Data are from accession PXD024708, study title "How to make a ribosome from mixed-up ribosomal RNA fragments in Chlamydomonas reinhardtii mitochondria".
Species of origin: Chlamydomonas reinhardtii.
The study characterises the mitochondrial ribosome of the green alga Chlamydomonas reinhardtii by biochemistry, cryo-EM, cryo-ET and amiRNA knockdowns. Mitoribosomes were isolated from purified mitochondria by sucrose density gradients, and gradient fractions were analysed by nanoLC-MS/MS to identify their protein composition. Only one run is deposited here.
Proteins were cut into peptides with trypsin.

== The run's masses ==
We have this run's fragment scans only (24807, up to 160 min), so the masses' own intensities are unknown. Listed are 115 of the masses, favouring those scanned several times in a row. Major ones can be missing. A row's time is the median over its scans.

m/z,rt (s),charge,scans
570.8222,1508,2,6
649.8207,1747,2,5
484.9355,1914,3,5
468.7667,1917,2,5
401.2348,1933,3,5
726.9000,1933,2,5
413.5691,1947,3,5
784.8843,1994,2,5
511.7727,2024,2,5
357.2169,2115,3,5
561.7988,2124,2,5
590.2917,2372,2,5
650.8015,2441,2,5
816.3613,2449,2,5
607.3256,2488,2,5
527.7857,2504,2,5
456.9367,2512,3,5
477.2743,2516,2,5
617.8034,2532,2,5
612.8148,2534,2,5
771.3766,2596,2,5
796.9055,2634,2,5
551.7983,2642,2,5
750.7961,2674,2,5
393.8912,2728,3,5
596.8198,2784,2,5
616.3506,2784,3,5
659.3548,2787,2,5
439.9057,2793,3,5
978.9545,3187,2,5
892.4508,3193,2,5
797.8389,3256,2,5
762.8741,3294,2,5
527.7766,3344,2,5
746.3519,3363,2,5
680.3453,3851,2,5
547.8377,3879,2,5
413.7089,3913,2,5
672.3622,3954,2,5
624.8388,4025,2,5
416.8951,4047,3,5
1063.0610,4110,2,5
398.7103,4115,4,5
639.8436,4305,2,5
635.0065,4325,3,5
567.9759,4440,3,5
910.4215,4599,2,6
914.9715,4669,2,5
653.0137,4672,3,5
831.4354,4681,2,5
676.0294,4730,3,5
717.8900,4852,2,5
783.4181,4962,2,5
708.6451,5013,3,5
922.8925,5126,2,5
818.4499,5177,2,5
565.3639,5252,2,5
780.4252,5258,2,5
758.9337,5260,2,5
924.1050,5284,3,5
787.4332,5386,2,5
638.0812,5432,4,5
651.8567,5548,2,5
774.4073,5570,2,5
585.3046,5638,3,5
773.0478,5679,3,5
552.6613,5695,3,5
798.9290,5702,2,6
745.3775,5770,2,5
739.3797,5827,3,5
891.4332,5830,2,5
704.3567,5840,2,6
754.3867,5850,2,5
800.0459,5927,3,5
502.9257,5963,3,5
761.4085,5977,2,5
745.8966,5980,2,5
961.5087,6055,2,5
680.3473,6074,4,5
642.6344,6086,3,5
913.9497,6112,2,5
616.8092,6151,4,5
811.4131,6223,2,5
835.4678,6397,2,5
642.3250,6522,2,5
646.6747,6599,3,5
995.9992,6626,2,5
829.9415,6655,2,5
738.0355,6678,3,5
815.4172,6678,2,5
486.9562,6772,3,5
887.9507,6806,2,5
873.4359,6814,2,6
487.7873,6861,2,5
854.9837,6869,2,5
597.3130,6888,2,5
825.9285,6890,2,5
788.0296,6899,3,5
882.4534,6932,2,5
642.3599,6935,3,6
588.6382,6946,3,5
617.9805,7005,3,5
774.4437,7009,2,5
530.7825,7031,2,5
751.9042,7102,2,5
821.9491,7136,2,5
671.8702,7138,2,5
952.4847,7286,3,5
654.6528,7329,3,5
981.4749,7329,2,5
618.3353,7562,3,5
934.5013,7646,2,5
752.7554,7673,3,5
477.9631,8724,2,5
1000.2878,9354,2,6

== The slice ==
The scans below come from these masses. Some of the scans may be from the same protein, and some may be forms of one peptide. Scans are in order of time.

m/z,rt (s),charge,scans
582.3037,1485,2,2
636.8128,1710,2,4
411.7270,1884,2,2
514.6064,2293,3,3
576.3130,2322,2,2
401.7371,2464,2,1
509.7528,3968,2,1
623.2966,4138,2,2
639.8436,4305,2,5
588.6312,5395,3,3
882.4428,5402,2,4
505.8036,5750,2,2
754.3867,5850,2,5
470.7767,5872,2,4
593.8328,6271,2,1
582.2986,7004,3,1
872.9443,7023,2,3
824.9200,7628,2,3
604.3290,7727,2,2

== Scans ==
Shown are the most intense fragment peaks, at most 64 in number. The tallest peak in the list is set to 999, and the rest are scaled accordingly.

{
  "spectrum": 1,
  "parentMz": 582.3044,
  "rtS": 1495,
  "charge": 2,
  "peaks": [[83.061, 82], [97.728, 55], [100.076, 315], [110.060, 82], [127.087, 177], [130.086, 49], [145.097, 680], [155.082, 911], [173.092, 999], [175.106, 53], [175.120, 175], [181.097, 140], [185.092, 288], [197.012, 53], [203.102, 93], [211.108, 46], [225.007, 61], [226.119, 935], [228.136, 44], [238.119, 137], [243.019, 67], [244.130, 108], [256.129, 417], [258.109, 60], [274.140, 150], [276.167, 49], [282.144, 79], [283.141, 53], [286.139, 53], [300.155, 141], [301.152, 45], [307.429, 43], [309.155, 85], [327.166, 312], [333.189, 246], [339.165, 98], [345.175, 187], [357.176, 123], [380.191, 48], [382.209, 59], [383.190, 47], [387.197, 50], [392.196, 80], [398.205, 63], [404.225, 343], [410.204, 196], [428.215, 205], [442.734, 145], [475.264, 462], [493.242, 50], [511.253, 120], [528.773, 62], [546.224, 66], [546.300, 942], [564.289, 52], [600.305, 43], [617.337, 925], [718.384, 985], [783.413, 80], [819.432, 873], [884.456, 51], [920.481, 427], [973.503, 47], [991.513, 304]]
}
What each peak is:
- 175.120: y(1) +R
- 276.167: y(2) +T
- 333.189: y(3) +G
- 404.225: y(4) +A
- 475.264: y(5) +A
- 546.300: y(6) +A
- 617.337: y(7) +A
- 718.384: y(8) +T
- 819.432: y(9) +T
- 920.481: y(10) +T
- 991.513: y(11) +A
- 173.092: b(2) +AT
- 244.130: b(3) +A
- 345.175: b(4) +T
- 387.197: y(4)-17
- 973.503: y(11)-18
- 155.082: b(2)-18
- 226.119: b(3)-18
- 327.166: b(4)-18
- 428.215: b(5)-18
- 600.305: b(7)-18
- 145.097: a(2)
- 175.106: TT-28 internal
- 185.092: TT-18 internal
- 203.102: TT internal
- 256.129: TAT-18 internal
- 274.140: TAT internal
- 301.152: AAGT internal
Call: ATATTTAAAAGTR
Certainty: 0.99
Protein: Uncharacterized protein (CHLRE_17g743597v5, A0A2K3CRX4)

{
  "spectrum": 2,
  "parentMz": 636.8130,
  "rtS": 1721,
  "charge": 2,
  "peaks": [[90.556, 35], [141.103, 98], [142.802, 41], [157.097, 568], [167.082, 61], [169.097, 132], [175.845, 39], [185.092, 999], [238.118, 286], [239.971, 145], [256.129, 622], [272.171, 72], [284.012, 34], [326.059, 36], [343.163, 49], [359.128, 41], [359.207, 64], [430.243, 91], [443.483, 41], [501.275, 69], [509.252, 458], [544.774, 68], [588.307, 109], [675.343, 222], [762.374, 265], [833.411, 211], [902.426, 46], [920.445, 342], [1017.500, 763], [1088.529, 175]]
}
What each peak is:
- 272.171: y(2) +PR
- 359.207: y(3) +S
- 430.243: y(4) +A
- 501.275: y(5) +A
- 588.307: y(6) +S
- 675.343: y(7) +S
- 762.374: y(8) +S
- 833.411: y(9) +A
- 920.445: y(10) +S
- 1017.500: y(11) +P
- 509.252: y(11)^2
- 1088.529: y(12) +A
- 544.774: y(12)^2
- 185.092: b(2) +SP
- 256.129: b(3) +A
- 902.426: y(10)-18
- 167.082: b(2)-18
- 238.118: b(3)-18
- 157.097: a(2)
- 141.103: PA-28 internal
- 169.097: PA internal
- 343.163: PSAS internal
Call: SPAPSASSSAASPR
Certainty: 0.99
Protein: Uncharacterized protein (CHLRE_17g743597v5, A0A2K3CRX4)

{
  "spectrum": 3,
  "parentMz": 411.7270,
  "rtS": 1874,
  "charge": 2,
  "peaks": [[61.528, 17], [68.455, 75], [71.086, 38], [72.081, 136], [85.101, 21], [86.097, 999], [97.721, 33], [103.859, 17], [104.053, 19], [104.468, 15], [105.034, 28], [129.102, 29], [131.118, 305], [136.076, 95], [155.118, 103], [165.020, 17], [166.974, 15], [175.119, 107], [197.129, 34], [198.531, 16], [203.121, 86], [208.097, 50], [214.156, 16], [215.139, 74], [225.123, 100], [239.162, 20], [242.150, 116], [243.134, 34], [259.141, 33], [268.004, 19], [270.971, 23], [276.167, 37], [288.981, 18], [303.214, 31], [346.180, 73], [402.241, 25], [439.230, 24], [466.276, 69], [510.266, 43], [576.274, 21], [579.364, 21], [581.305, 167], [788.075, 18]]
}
What each peak is:
- 175.119: y(1) +R
- 276.167: y(2) +T
- 439.230: y(3) +Y
- 510.266: y(4) +A
- 581.305: y(5) +A
- 242.150: b(2) +LQ
- 259.141: y(2)-17
- 346.180: y(6)-18^2
- 225.123: b(2)-17
- 214.156: a(2)
- 86.097: imm L/I
- 136.076: imm Y
Call: LQAAYTR
Certainty: 0.85
Protein: Uncharacterized protein (CHLRE_17g743597v5, A0A2K3CRX4)

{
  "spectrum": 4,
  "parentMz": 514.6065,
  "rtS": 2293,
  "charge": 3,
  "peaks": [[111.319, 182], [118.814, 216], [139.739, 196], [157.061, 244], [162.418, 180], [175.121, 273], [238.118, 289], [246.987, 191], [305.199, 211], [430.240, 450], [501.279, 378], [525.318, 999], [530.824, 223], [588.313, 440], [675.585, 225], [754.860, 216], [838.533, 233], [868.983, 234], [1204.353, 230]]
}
Relative to scan 2, the neutral mass is about 269.19 Da heavier. Shared peaks include scan 2's y(4), y(5) and y(6). Moved by the same mass: scan 2's b(3) to 525.318 (b(5) here).
What each peak is:
- 175.121: y(1) +R
- 430.240: y(4) +ASP
- 501.279: y(5) +A
- 588.313: y(6) +S
- 525.318: b(5)
Call: LRSPAPSASSSAASPR
Certainty: 0.90
Protein: Uncharacterized protein (CHLRE_17g743597v5, A0A2K3CRX4)

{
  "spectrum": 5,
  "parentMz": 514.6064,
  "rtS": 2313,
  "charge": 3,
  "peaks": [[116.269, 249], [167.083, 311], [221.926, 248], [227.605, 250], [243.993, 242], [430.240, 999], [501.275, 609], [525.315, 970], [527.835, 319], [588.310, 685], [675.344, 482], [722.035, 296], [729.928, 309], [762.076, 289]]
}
The same precursor as scan 4 and at about the same time. The peaks in common include scan 4's b(5), y(4), y(5) and y(6).
What each peak is:
- 430.240: y(4)
- 501.275: y(5) +A
- 588.310: y(6) +S
- 675.344: y(7) +S
- 525.315: b(5)
Call: LRSPAPSASSSAASPR
Certainty: 0.90
Protein: Uncharacterized protein (CHLRE_17g743597v5, A0A2K3CRX4)

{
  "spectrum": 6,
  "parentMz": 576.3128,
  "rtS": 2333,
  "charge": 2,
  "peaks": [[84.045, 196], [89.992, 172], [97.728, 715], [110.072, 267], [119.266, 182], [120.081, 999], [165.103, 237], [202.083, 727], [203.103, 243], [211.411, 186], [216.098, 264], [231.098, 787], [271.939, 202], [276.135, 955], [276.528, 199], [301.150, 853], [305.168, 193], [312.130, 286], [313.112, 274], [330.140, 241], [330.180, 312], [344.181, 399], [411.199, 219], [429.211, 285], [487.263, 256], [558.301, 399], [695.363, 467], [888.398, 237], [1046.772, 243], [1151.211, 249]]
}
What each peak is:
- 487.263: y(4)
- 558.301: y(5) +A
- 695.363: y(6) +H
- 231.098: b(2) +TE
- 344.181: b(3) +L
- 203.103: a(2)
- 84.045: imm E-18
- 110.072: imm H
Call: TELLHASPQR
Certainty: 0.99
Protein: Uncharacterized protein (CHLRE_17g743597v5, A0A2K3CRX4)

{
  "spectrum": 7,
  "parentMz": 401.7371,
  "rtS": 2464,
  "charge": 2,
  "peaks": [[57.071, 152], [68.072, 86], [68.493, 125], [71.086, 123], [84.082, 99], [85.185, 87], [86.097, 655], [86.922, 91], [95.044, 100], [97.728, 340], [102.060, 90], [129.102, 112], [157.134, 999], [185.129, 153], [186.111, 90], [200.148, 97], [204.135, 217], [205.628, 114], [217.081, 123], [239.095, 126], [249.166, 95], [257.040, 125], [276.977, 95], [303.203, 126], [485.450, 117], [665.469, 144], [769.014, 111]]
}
What each peak is:
- 204.135: y(2) +GK
- 303.203: y(3) +V
- 185.129: b(2) +AL
- 129.102: y(1)-18
- 157.134: a(2)
- 217.081: SE internal
- 84.082: imm K-17
- 86.097: imm L/I
Call: ALSEVVGK
Certainty: 0.40
Protein: Uncharacterized protein (CHLRE_12g535950v5, A8IVJ7), if the peptide is right

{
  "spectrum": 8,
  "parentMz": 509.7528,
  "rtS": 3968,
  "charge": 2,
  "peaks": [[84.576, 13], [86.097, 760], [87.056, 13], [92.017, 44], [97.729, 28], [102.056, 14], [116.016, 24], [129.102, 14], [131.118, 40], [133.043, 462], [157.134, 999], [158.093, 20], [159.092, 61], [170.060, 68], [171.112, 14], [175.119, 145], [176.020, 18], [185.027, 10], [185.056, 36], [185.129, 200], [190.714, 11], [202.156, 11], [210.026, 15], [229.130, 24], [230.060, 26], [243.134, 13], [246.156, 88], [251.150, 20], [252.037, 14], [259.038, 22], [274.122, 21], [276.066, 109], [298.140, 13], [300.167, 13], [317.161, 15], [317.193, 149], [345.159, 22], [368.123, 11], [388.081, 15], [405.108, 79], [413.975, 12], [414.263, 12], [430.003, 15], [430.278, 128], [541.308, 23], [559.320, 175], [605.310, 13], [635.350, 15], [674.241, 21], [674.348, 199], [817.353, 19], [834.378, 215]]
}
What each peak is:
- 175.119: y(1) +R
- 246.156: y(2) +A
- 317.193: y(3) +A
- 430.278: y(4) +L
- 559.320: y(5) +E
- 674.348: y(6) +D
- 834.378: y(7) +C[Carbamidomethyl]
- 185.129: b(2) +AL
- 345.159: b(3) +C[Carbamidomethyl]
- 158.093: y(1)-17
- 229.130: y(2)-17
- 300.167: y(3)-17
- 541.308: y(5)-18
- 817.353: y(7)-17
- 157.134: a(2)
- 317.161: a(3)
- 243.134: EL internal
- 274.122: LC[Carbamidomethyl] internal
- 276.066: C[Carbamidomethyl]D internal
- 405.108: C[Carbamidomethyl]DE internal
- 86.097: imm L/I
- 102.056: imm E
- 133.043: imm C(cam)
Call: ALC[Carbamidomethyl]DELAAR
Certainty: 0.99
Protein: Uncharacterized protein (CHLRE_17g743597v5, A0A2K3CRX4)

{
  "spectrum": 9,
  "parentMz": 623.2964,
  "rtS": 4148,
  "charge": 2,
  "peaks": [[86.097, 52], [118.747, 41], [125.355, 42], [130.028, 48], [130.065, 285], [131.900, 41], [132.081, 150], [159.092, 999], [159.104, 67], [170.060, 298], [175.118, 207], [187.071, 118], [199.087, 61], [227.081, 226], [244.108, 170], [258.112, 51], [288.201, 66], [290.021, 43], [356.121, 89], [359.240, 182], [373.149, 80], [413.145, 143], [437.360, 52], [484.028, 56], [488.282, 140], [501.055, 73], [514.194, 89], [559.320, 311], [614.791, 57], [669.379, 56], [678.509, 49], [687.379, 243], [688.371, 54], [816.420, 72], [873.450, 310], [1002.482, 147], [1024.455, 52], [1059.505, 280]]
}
What each peak is:
- 175.118: y(1) +R
- 288.201: y(2) +L
- 359.240: y(3) +A
- 488.282: y(4) +E
- 559.320: y(5) +A
- 687.379: y(6) +Q
- 816.420: y(7) +E
- 873.450: y(8) +G
- 1002.482: y(9) +E
- 1059.505: y(10) +G
- 244.108: b(2) +WG
- 373.149: b(3) +E
- 614.791: p-17^2
- 187.071: GE internal
- 86.097: imm L/I
- 159.092: imm W
Call: WGEGEQAEALR
Certainty: 0.99
Protein: Uncharacterized protein (CHLRE_17g743597v5, A0A2K3CRX4)

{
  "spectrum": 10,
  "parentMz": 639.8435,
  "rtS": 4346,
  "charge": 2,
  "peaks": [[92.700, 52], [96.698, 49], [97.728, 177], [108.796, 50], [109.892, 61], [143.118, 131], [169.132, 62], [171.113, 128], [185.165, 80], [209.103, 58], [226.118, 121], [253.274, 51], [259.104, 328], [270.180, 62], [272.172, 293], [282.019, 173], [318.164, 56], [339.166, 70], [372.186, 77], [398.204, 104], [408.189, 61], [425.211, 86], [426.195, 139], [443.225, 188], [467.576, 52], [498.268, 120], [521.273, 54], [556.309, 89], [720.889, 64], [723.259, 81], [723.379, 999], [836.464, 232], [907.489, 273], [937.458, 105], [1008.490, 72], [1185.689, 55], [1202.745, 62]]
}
What each peak is:
- 272.172: y(2) +PR
- 498.268: y(4) +PE
- 723.379: y(6) +PQ
- 836.464: y(7) +L
- 259.104: b(3) +SGN
- 372.186: b(4) +L
- 443.225: b(5) +A
- 556.309: b(6) +L
- 425.211: b(5)-18
- 426.195: b(5)-17
- 226.118: PQ internal
Call: SGNLALPQPEPR
Certainty: 0.99
Protein: Uncharacterized protein (CHLRE_17g743597v5, A0A2K3CRX4)

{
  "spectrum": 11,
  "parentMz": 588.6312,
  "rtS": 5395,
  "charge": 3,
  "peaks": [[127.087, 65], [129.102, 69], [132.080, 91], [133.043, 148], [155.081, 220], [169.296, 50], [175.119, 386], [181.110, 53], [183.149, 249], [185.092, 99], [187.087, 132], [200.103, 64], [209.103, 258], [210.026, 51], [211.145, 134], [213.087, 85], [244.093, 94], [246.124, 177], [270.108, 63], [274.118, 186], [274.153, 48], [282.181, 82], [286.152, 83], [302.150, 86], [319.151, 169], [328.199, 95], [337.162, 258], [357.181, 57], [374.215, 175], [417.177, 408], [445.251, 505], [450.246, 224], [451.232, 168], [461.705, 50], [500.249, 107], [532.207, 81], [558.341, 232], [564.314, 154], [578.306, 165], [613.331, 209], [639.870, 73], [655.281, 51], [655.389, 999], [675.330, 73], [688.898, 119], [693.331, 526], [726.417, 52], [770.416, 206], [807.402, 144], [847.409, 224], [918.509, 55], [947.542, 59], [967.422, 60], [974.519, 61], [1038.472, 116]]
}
What each peak is:
- 175.119: y(1) +R
- 374.215: y(3) +AQ
- 445.251: y(4) +A
- 558.341: y(5) +L
- 655.389: y(6) +P
- 328.199: y(6)^2
- 770.416: y(7) +D
- 209.103: b(2) +HA
- 337.162: b(3) +Q
- 450.246: b(4) +L
- 578.306: b(5) +Q
- 693.331: b(6) +D
- 847.409: b(8) +PG
- 286.152: y(2)-17
- 319.151: b(3)-18
- 181.110: a(2)
- 127.087: PG-28 internal
- 155.081: PG internal
- 183.149: PL-28 internal
- 185.092: DP-28 internal
- 200.103: AQ internal
- 211.145: PL internal
- 213.087: DP internal
- 244.093: QD internal
- 270.108: DPG internal
- 282.181: PLA internal
- 302.150: PGF internal
- 417.177: DPGF internal
Call: HAQLQDPGFDPLAAQR
Certainty: 0.99
Protein: Uncharacterized protein (CHLRE_17g743597v5, A0A2K3CRX4)

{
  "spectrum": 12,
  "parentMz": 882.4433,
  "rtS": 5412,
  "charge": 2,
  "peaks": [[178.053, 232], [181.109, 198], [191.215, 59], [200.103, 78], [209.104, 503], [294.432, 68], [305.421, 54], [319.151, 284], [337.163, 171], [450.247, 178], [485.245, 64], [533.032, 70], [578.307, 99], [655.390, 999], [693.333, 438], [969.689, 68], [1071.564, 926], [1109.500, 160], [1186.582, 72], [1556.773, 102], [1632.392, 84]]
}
Same neutral mass as scan 11, in a different charge state and at about the same time. The peaks in common include that scan's b(2), b(3), b(4), b(5), b(6) and y(6).
What each peak is:
- 655.390: y(6)
- 1071.564: y(10)
- 1186.582: y(11) +D
- 209.104: b(2) +HA
- 337.163: b(3) +Q
- 450.247: b(4) +L
- 578.307: b(5) +Q
- 693.333: b(6) +D
- 1109.500: b(10)
- 319.151: b(3)-18
- 181.109: a(2)
- 200.103: AQ internal
Call: HAQLQDPGFDPLAAQR
Certainty: 0.90
Protein: Uncharacterized protein (CHLRE_17g743597v5, A0A2K3CRX4)

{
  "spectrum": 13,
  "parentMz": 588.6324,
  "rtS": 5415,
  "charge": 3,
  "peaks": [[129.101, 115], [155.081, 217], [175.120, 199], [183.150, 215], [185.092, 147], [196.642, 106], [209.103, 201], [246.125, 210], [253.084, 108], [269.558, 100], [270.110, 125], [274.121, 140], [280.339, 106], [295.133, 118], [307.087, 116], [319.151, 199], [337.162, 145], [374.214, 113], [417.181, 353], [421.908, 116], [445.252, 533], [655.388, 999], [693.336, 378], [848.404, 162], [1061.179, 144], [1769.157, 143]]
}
The same neutral mass as scan 12, in a different charge state and at about the same time. The peaks in common include that scan's b(2), b(3), b(6) and y(6).
What each peak is:
- 175.120: y(1) +R
- 374.214: y(3) +AQ
- 445.252: y(4) +A
- 655.388: y(6) +PL
- 209.103: b(2) +HA
- 337.162: b(3) +Q
- 693.336: b(6) +LQD
- 319.151: b(3)-18
- 155.081: PG internal
- 270.110: DPG internal
Call: HAQLQDPGFDPLAAQR
Certainty: 0.90
Protein: Uncharacterized protein (CHLRE_17g743597v5, A0A2K3CRX4)

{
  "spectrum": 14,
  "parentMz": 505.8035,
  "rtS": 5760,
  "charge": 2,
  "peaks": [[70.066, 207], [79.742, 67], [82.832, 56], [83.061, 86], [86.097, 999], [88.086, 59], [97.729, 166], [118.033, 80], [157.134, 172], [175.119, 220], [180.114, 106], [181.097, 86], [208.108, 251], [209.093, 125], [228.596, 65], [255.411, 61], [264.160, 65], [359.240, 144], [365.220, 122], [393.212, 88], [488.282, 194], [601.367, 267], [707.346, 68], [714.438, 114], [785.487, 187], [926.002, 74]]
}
What each peak is:
- 175.119: y(1) +R
- 359.240: y(3) +AL
- 488.282: y(4) +E
- 601.367: y(5) +L
- 785.487: y(7) +AL
- 208.108: b(2)-18
- 209.093: b(2)-17
- 393.212: b(4)-17
- 70.066: imm P
- 86.097: imm L/I
Call: QPALLEALR
Certainty: 0.99
Protein: Uncharacterized protein (CHLRE_17g743597v5, A0A2K3CRX4)

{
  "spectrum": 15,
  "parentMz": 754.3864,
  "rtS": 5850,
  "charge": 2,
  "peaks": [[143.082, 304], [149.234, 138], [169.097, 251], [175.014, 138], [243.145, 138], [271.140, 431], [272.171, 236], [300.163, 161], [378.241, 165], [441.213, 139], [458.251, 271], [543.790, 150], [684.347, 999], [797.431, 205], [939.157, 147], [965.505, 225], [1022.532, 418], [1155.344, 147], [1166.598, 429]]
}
What each peak is:
- 272.171: y(2) +PR
- 458.251: y(3) +W
- 684.347: y(5) +PE
- 797.431: y(6) +L
- 1022.532: y(9) +GPA
- 1166.598: y(11) +GS
- 143.082: b(2) +AA
- 271.140: b(4) +AG
- 243.145: a(4)
- 169.097: PA internal
Call: AAAGAGSGPALPEWPR
Certainty: 0.99
Protein: Uncharacterized protein (CHLRE_17g743597v5, A0A2K3CRX4)

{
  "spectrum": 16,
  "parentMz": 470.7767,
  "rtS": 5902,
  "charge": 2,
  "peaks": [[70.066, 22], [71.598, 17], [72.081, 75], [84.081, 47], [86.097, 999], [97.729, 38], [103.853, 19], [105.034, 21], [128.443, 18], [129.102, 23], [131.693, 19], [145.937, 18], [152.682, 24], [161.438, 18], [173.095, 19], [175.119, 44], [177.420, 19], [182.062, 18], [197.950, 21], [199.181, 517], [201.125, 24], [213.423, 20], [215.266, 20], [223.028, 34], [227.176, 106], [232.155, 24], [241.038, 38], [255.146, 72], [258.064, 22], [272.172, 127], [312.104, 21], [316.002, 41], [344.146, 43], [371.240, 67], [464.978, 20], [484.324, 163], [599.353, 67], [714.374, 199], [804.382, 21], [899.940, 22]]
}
What each peak is:
- 175.119: y(1) +R
- 272.172: y(2) +P
- 371.240: y(3) +V
- 484.324: y(4) +L
- 599.353: y(5) +D
- 714.374: y(6) +D
- 227.176: b(2) +LL
- 255.146: y(2)-17
- 199.181: a(2)
- 344.146: LDD internal
- 70.066: imm P
- 72.081: imm V
- 86.097: imm L/I
Call: LLDDLVPR
Certainty: 0.99
Protein: Uncharacterized protein (CHLRE_17g743597v5, A0A2K3CRX4)

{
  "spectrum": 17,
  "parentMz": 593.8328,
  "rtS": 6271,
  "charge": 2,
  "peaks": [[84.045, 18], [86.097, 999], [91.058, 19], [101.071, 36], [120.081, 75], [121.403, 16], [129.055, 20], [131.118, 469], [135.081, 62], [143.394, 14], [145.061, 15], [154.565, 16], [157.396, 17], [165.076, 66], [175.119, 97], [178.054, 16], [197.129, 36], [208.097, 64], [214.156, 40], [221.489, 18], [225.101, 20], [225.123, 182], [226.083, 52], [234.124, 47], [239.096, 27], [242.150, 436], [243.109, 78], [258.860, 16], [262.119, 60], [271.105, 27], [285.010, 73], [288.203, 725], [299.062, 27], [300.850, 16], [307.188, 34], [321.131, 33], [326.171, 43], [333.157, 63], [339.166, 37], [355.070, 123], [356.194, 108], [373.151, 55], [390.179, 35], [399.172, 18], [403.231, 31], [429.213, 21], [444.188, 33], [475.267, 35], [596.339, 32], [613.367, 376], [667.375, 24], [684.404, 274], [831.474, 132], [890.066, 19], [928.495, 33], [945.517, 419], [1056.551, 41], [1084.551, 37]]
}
What each peak is:
- 175.119: y(1) +R
- 288.203: y(2) +L
- 403.231: y(3) +D
- 613.367: y(5) +PL
- 307.188: y(5)^2
- 684.404: y(6) +A
- 831.474: y(7) +F
- 945.517: y(8) +N
- 242.150: b(2) +LQ
- 356.194: b(3) +N
- 596.339: y(5)-17
- 667.375: y(6)-17
- 928.495: y(8)-17
- 1056.551: y(9)-17
- 225.123: b(2)-17
- 339.166: b(3)-17
- 214.156: a(2)
- 234.124: NF-28 internal
- 243.109: QN internal
- 262.119: NF internal
- 326.171: PLD internal
- 333.157: NFA internal
- 390.179: QNF internal
- 84.045: imm Q-17
- 86.097: imm L/I
- 101.071: imm Q
- 120.081: imm F
Call: LQNFAPLDLR
Certainty: 0.99
Protein: Uncharacterized protein (CHLRE_17g743597v5, A0A2K3CRX4)

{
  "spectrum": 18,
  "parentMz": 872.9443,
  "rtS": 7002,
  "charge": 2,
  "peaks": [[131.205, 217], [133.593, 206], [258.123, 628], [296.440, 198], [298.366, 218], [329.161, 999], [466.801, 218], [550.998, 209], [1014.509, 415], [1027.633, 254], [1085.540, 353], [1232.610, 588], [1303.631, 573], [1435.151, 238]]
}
What each peak is:
- 1014.509: y(10)
- 1085.540: y(11) +A
- 1232.610: y(12) +F
- 1303.631: y(13) +A
- 258.123: b(2) +WA
- 329.161: b(3) +A
Call: WAALAFATFGPHGPSSK
Certainty: 0.90
Protein: Uncharacterized protein (CHLRE_17g743597v5, A0A2K3CRX4)

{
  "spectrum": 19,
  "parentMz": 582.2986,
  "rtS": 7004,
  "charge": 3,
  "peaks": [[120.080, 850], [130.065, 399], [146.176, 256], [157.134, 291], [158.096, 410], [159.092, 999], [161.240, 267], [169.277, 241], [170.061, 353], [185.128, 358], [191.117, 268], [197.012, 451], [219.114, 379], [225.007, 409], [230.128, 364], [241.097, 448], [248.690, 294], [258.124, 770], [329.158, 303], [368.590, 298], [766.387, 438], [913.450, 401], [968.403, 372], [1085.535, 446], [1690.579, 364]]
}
Same neutral mass as scan 18, in a different charge state and at about the same time. Shared peaks include that scan's b(2), b(3) and y(11).
What each peak is:
- 766.387: y(8)
- 913.450: y(9) +F
- 1085.535: y(11) +AT
- 258.124: b(2) +WA
- 329.158: b(3) +A
- 230.128: a(2)
- 157.134: AL-28 internal
- 185.128: AL internal
- 191.117: AF-28 internal
- 219.114: AF internal
- 120.080: imm F
- 159.092: imm W
Call: WAALAFATFGPHGPSSK
Certainty: 0.90
Protein: Uncharacterized protein (CHLRE_17g743597v5, A0A2K3CRX4)

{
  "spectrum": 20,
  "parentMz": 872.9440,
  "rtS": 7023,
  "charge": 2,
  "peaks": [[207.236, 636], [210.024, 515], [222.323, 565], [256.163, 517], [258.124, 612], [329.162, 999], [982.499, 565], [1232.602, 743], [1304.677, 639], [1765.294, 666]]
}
Same precursor as scan 18 and at about the same time. Recurring here: that scan's b(2), b(3) and y(12).
What each peak is:
- 1232.602: y(12)
- 258.124: b(2) +WA
- 329.162: b(3) +A
- 256.163: AAL internal
Call: WAALAFATFGPHGPSSK
Certainty: 0.60
Protein: Uncharacterized protein (CHLRE_17g743597v5, A0A2K3CRX4), if the peptide is right

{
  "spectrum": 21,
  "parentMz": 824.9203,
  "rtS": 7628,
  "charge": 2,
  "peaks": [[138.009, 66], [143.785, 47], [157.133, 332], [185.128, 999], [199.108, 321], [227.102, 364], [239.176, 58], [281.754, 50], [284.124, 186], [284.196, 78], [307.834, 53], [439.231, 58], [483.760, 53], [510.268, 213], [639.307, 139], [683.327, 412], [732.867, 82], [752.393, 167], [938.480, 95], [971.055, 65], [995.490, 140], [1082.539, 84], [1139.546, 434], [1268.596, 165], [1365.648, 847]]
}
What each peak is:
- 439.231: y(3) +YTR
- 510.268: y(4) +A
- 639.307: y(5) +E
- 752.393: y(6) +L
- 938.480: y(7) +W
- 995.490: y(8) +G
- 1082.539: y(9) +S
- 1139.546: y(10) +G
- 1268.596: y(11) +E
- 1365.648: y(12) +P
- 683.327: y(12)^2
- 732.867: y(13)^2 +V
- 185.128: b(2) +AL
- 284.196: b(3) +V
- 157.133: a(2)
- 199.108: PE-28 internal
- 227.102: PE internal
- 284.124: PEG internal
Call: ALVPEGSGWLEAYTR
Certainty: 0.99
Protein: Uncharacterized protein (CHLRE_17g743597v5, A0A2K3CRX4)

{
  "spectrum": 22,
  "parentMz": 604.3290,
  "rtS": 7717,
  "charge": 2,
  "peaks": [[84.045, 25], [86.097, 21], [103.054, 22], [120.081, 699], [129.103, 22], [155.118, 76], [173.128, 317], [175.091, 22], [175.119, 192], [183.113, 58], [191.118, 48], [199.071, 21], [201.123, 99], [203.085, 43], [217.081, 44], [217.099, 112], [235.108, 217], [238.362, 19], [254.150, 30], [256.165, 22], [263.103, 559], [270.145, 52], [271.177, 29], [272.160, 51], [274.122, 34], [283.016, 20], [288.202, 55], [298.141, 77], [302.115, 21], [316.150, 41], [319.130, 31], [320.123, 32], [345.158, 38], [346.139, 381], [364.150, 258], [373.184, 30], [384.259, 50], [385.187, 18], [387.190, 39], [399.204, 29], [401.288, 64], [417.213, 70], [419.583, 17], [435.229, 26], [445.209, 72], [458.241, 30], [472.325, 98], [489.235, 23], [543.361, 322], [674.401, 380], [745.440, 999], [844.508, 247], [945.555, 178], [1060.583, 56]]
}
What each peak is:
- 175.119: y(1) +R
- 288.202: y(2) +L
- 401.288: y(3) +L
- 472.325: y(4) +A
- 543.361: y(5) +A
- 674.401: y(6) +M
- 745.440: y(7) +A
- 844.508: y(8) +V
- 945.555: y(9) +T
- 1060.583: y(10) +D
- 263.103: b(2) +FD
- 364.150: b(3) +T
- 271.177: y(2)-17
- 384.259: y(3)-17
- 346.139: b(3)-18
- 445.209: b(4)-18
- 235.108: a(2)
- 173.128: TV-28 internal
- 175.091: AM-28 internal
- 183.113: TV-18 internal
- 199.071: DT-18 internal
- 201.123: TV internal
- 203.085: AM internal
- 217.081: DT internal
- 254.150: TVA-18 internal
- 256.165: AAL internal
- 272.160: TVA internal
- 274.122: AMA internal
- 298.141: DTV-18 internal
- 316.150: DTV internal
- 345.158: AMAA internal
- 387.190: DTVA internal
- 86.097: imm L/I
- 120.081: imm F
Call: FDTVAMAALLR
Certainty: 0.99
Protein: Uncharacterized protein (CHLRE_17g743597v5, A0A2K3CRX4)

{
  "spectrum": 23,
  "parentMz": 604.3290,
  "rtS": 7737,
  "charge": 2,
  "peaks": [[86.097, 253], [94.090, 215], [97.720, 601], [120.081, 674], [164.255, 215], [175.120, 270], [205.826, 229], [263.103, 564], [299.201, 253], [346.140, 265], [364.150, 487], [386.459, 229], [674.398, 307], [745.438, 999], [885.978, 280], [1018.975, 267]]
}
The same precursor as scan 22 and at about the same time. The peaks in common include that scan's b(2), b(3), y(1), y(6) and y(7).
What each peak is:
- 175.120: y(1) +R
- 674.398: y(6)
- 745.438: y(7) +A
- 263.103: b(2) +FD
- 364.150: b(3) +T
- 346.140: b(3)-18
- 86.097: imm L/I
- 120.081: imm F
Call: FDTVAMAALLR
Certainty: 0.99
Protein: Uncharacterized protein (CHLRE_17g743597v5, A0A2K3CRX4)

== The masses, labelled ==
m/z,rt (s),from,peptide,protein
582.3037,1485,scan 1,ATATTTAAAAGTR,Uncharacterized protein (A0A2K3CRX4)
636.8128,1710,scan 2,SPAPSASSSAASPR,Uncharacterized protein (A0A2K3CRX4)
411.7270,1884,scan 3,LQAAYTR,Uncharacterized protein (A0A2K3CRX4)
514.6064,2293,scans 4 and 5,LRSPAPSASSSAASPR,Uncharacterized protein (A0A2K3CRX4)
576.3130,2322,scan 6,TELLHASPQR,Uncharacterized protein (A0A2K3CRX4)
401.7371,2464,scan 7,ALSEVVGK (only a guess),"Uncharacterized protein (A8IVJ7), if the peptide is right"
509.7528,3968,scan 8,ALC[Carbamidomethyl]DELAAR,Uncharacterized protein (A0A2K3CRX4)
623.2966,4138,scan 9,WGEGEQAEALR,Uncharacterized protein (A0A2K3CRX4)
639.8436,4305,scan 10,SGNLALPQPEPR,Uncharacterized protein (A0A2K3CRX4)
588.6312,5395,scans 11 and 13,HAQLQDPGFDPLAAQR,Uncharacterized protein (A0A2K3CRX4)
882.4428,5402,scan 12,HAQLQDPGFDPLAAQR,Uncharacterized protein (A0A2K3CRX4)
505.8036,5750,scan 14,QPALLEALR,Uncharacterized protein (A0A2K3CRX4)
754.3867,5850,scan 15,AAAGAGSGPALPEWPR,Uncharacterized protein (A0A2K3CRX4)
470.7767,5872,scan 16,LLDDLVPR,Uncharacterized protein (A0A2K3CRX4)
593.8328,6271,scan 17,LQNFAPLDLR,Uncharacterized protein (A0A2K3CRX4)
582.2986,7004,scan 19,WAALAFATFGPHGPSSK,Uncharacterized protein (A0A2K3CRX4)
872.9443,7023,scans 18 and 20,WAALAFATFGPHGPSSK,Uncharacterized protein (A0A2K3CRX4)
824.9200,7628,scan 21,ALVPEGSGWLEAYTR,Uncharacterized protein (A0A2K3CRX4)
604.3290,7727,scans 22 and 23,FDTVAMAALLR,Uncharacterized protein (A0A2K3CRX4)

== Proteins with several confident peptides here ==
- Scans 1, 2, 3, 4, 5, 6, 8, 9, 10, 11, 12, 13, 14, 15, 16, 17, 18, 19, 21, 22 and 23: 16 peptides of Uncharacterized protein (CHLRE_17g743597v5, A0A2K3CRX4). These scans cover residues 12-26, 57-67, 71-94, 118-133, 161-170, 207-262, 296-316, 378-386, 392-402 and 405-411 of its 416 residues. Scan 20 may belong here too.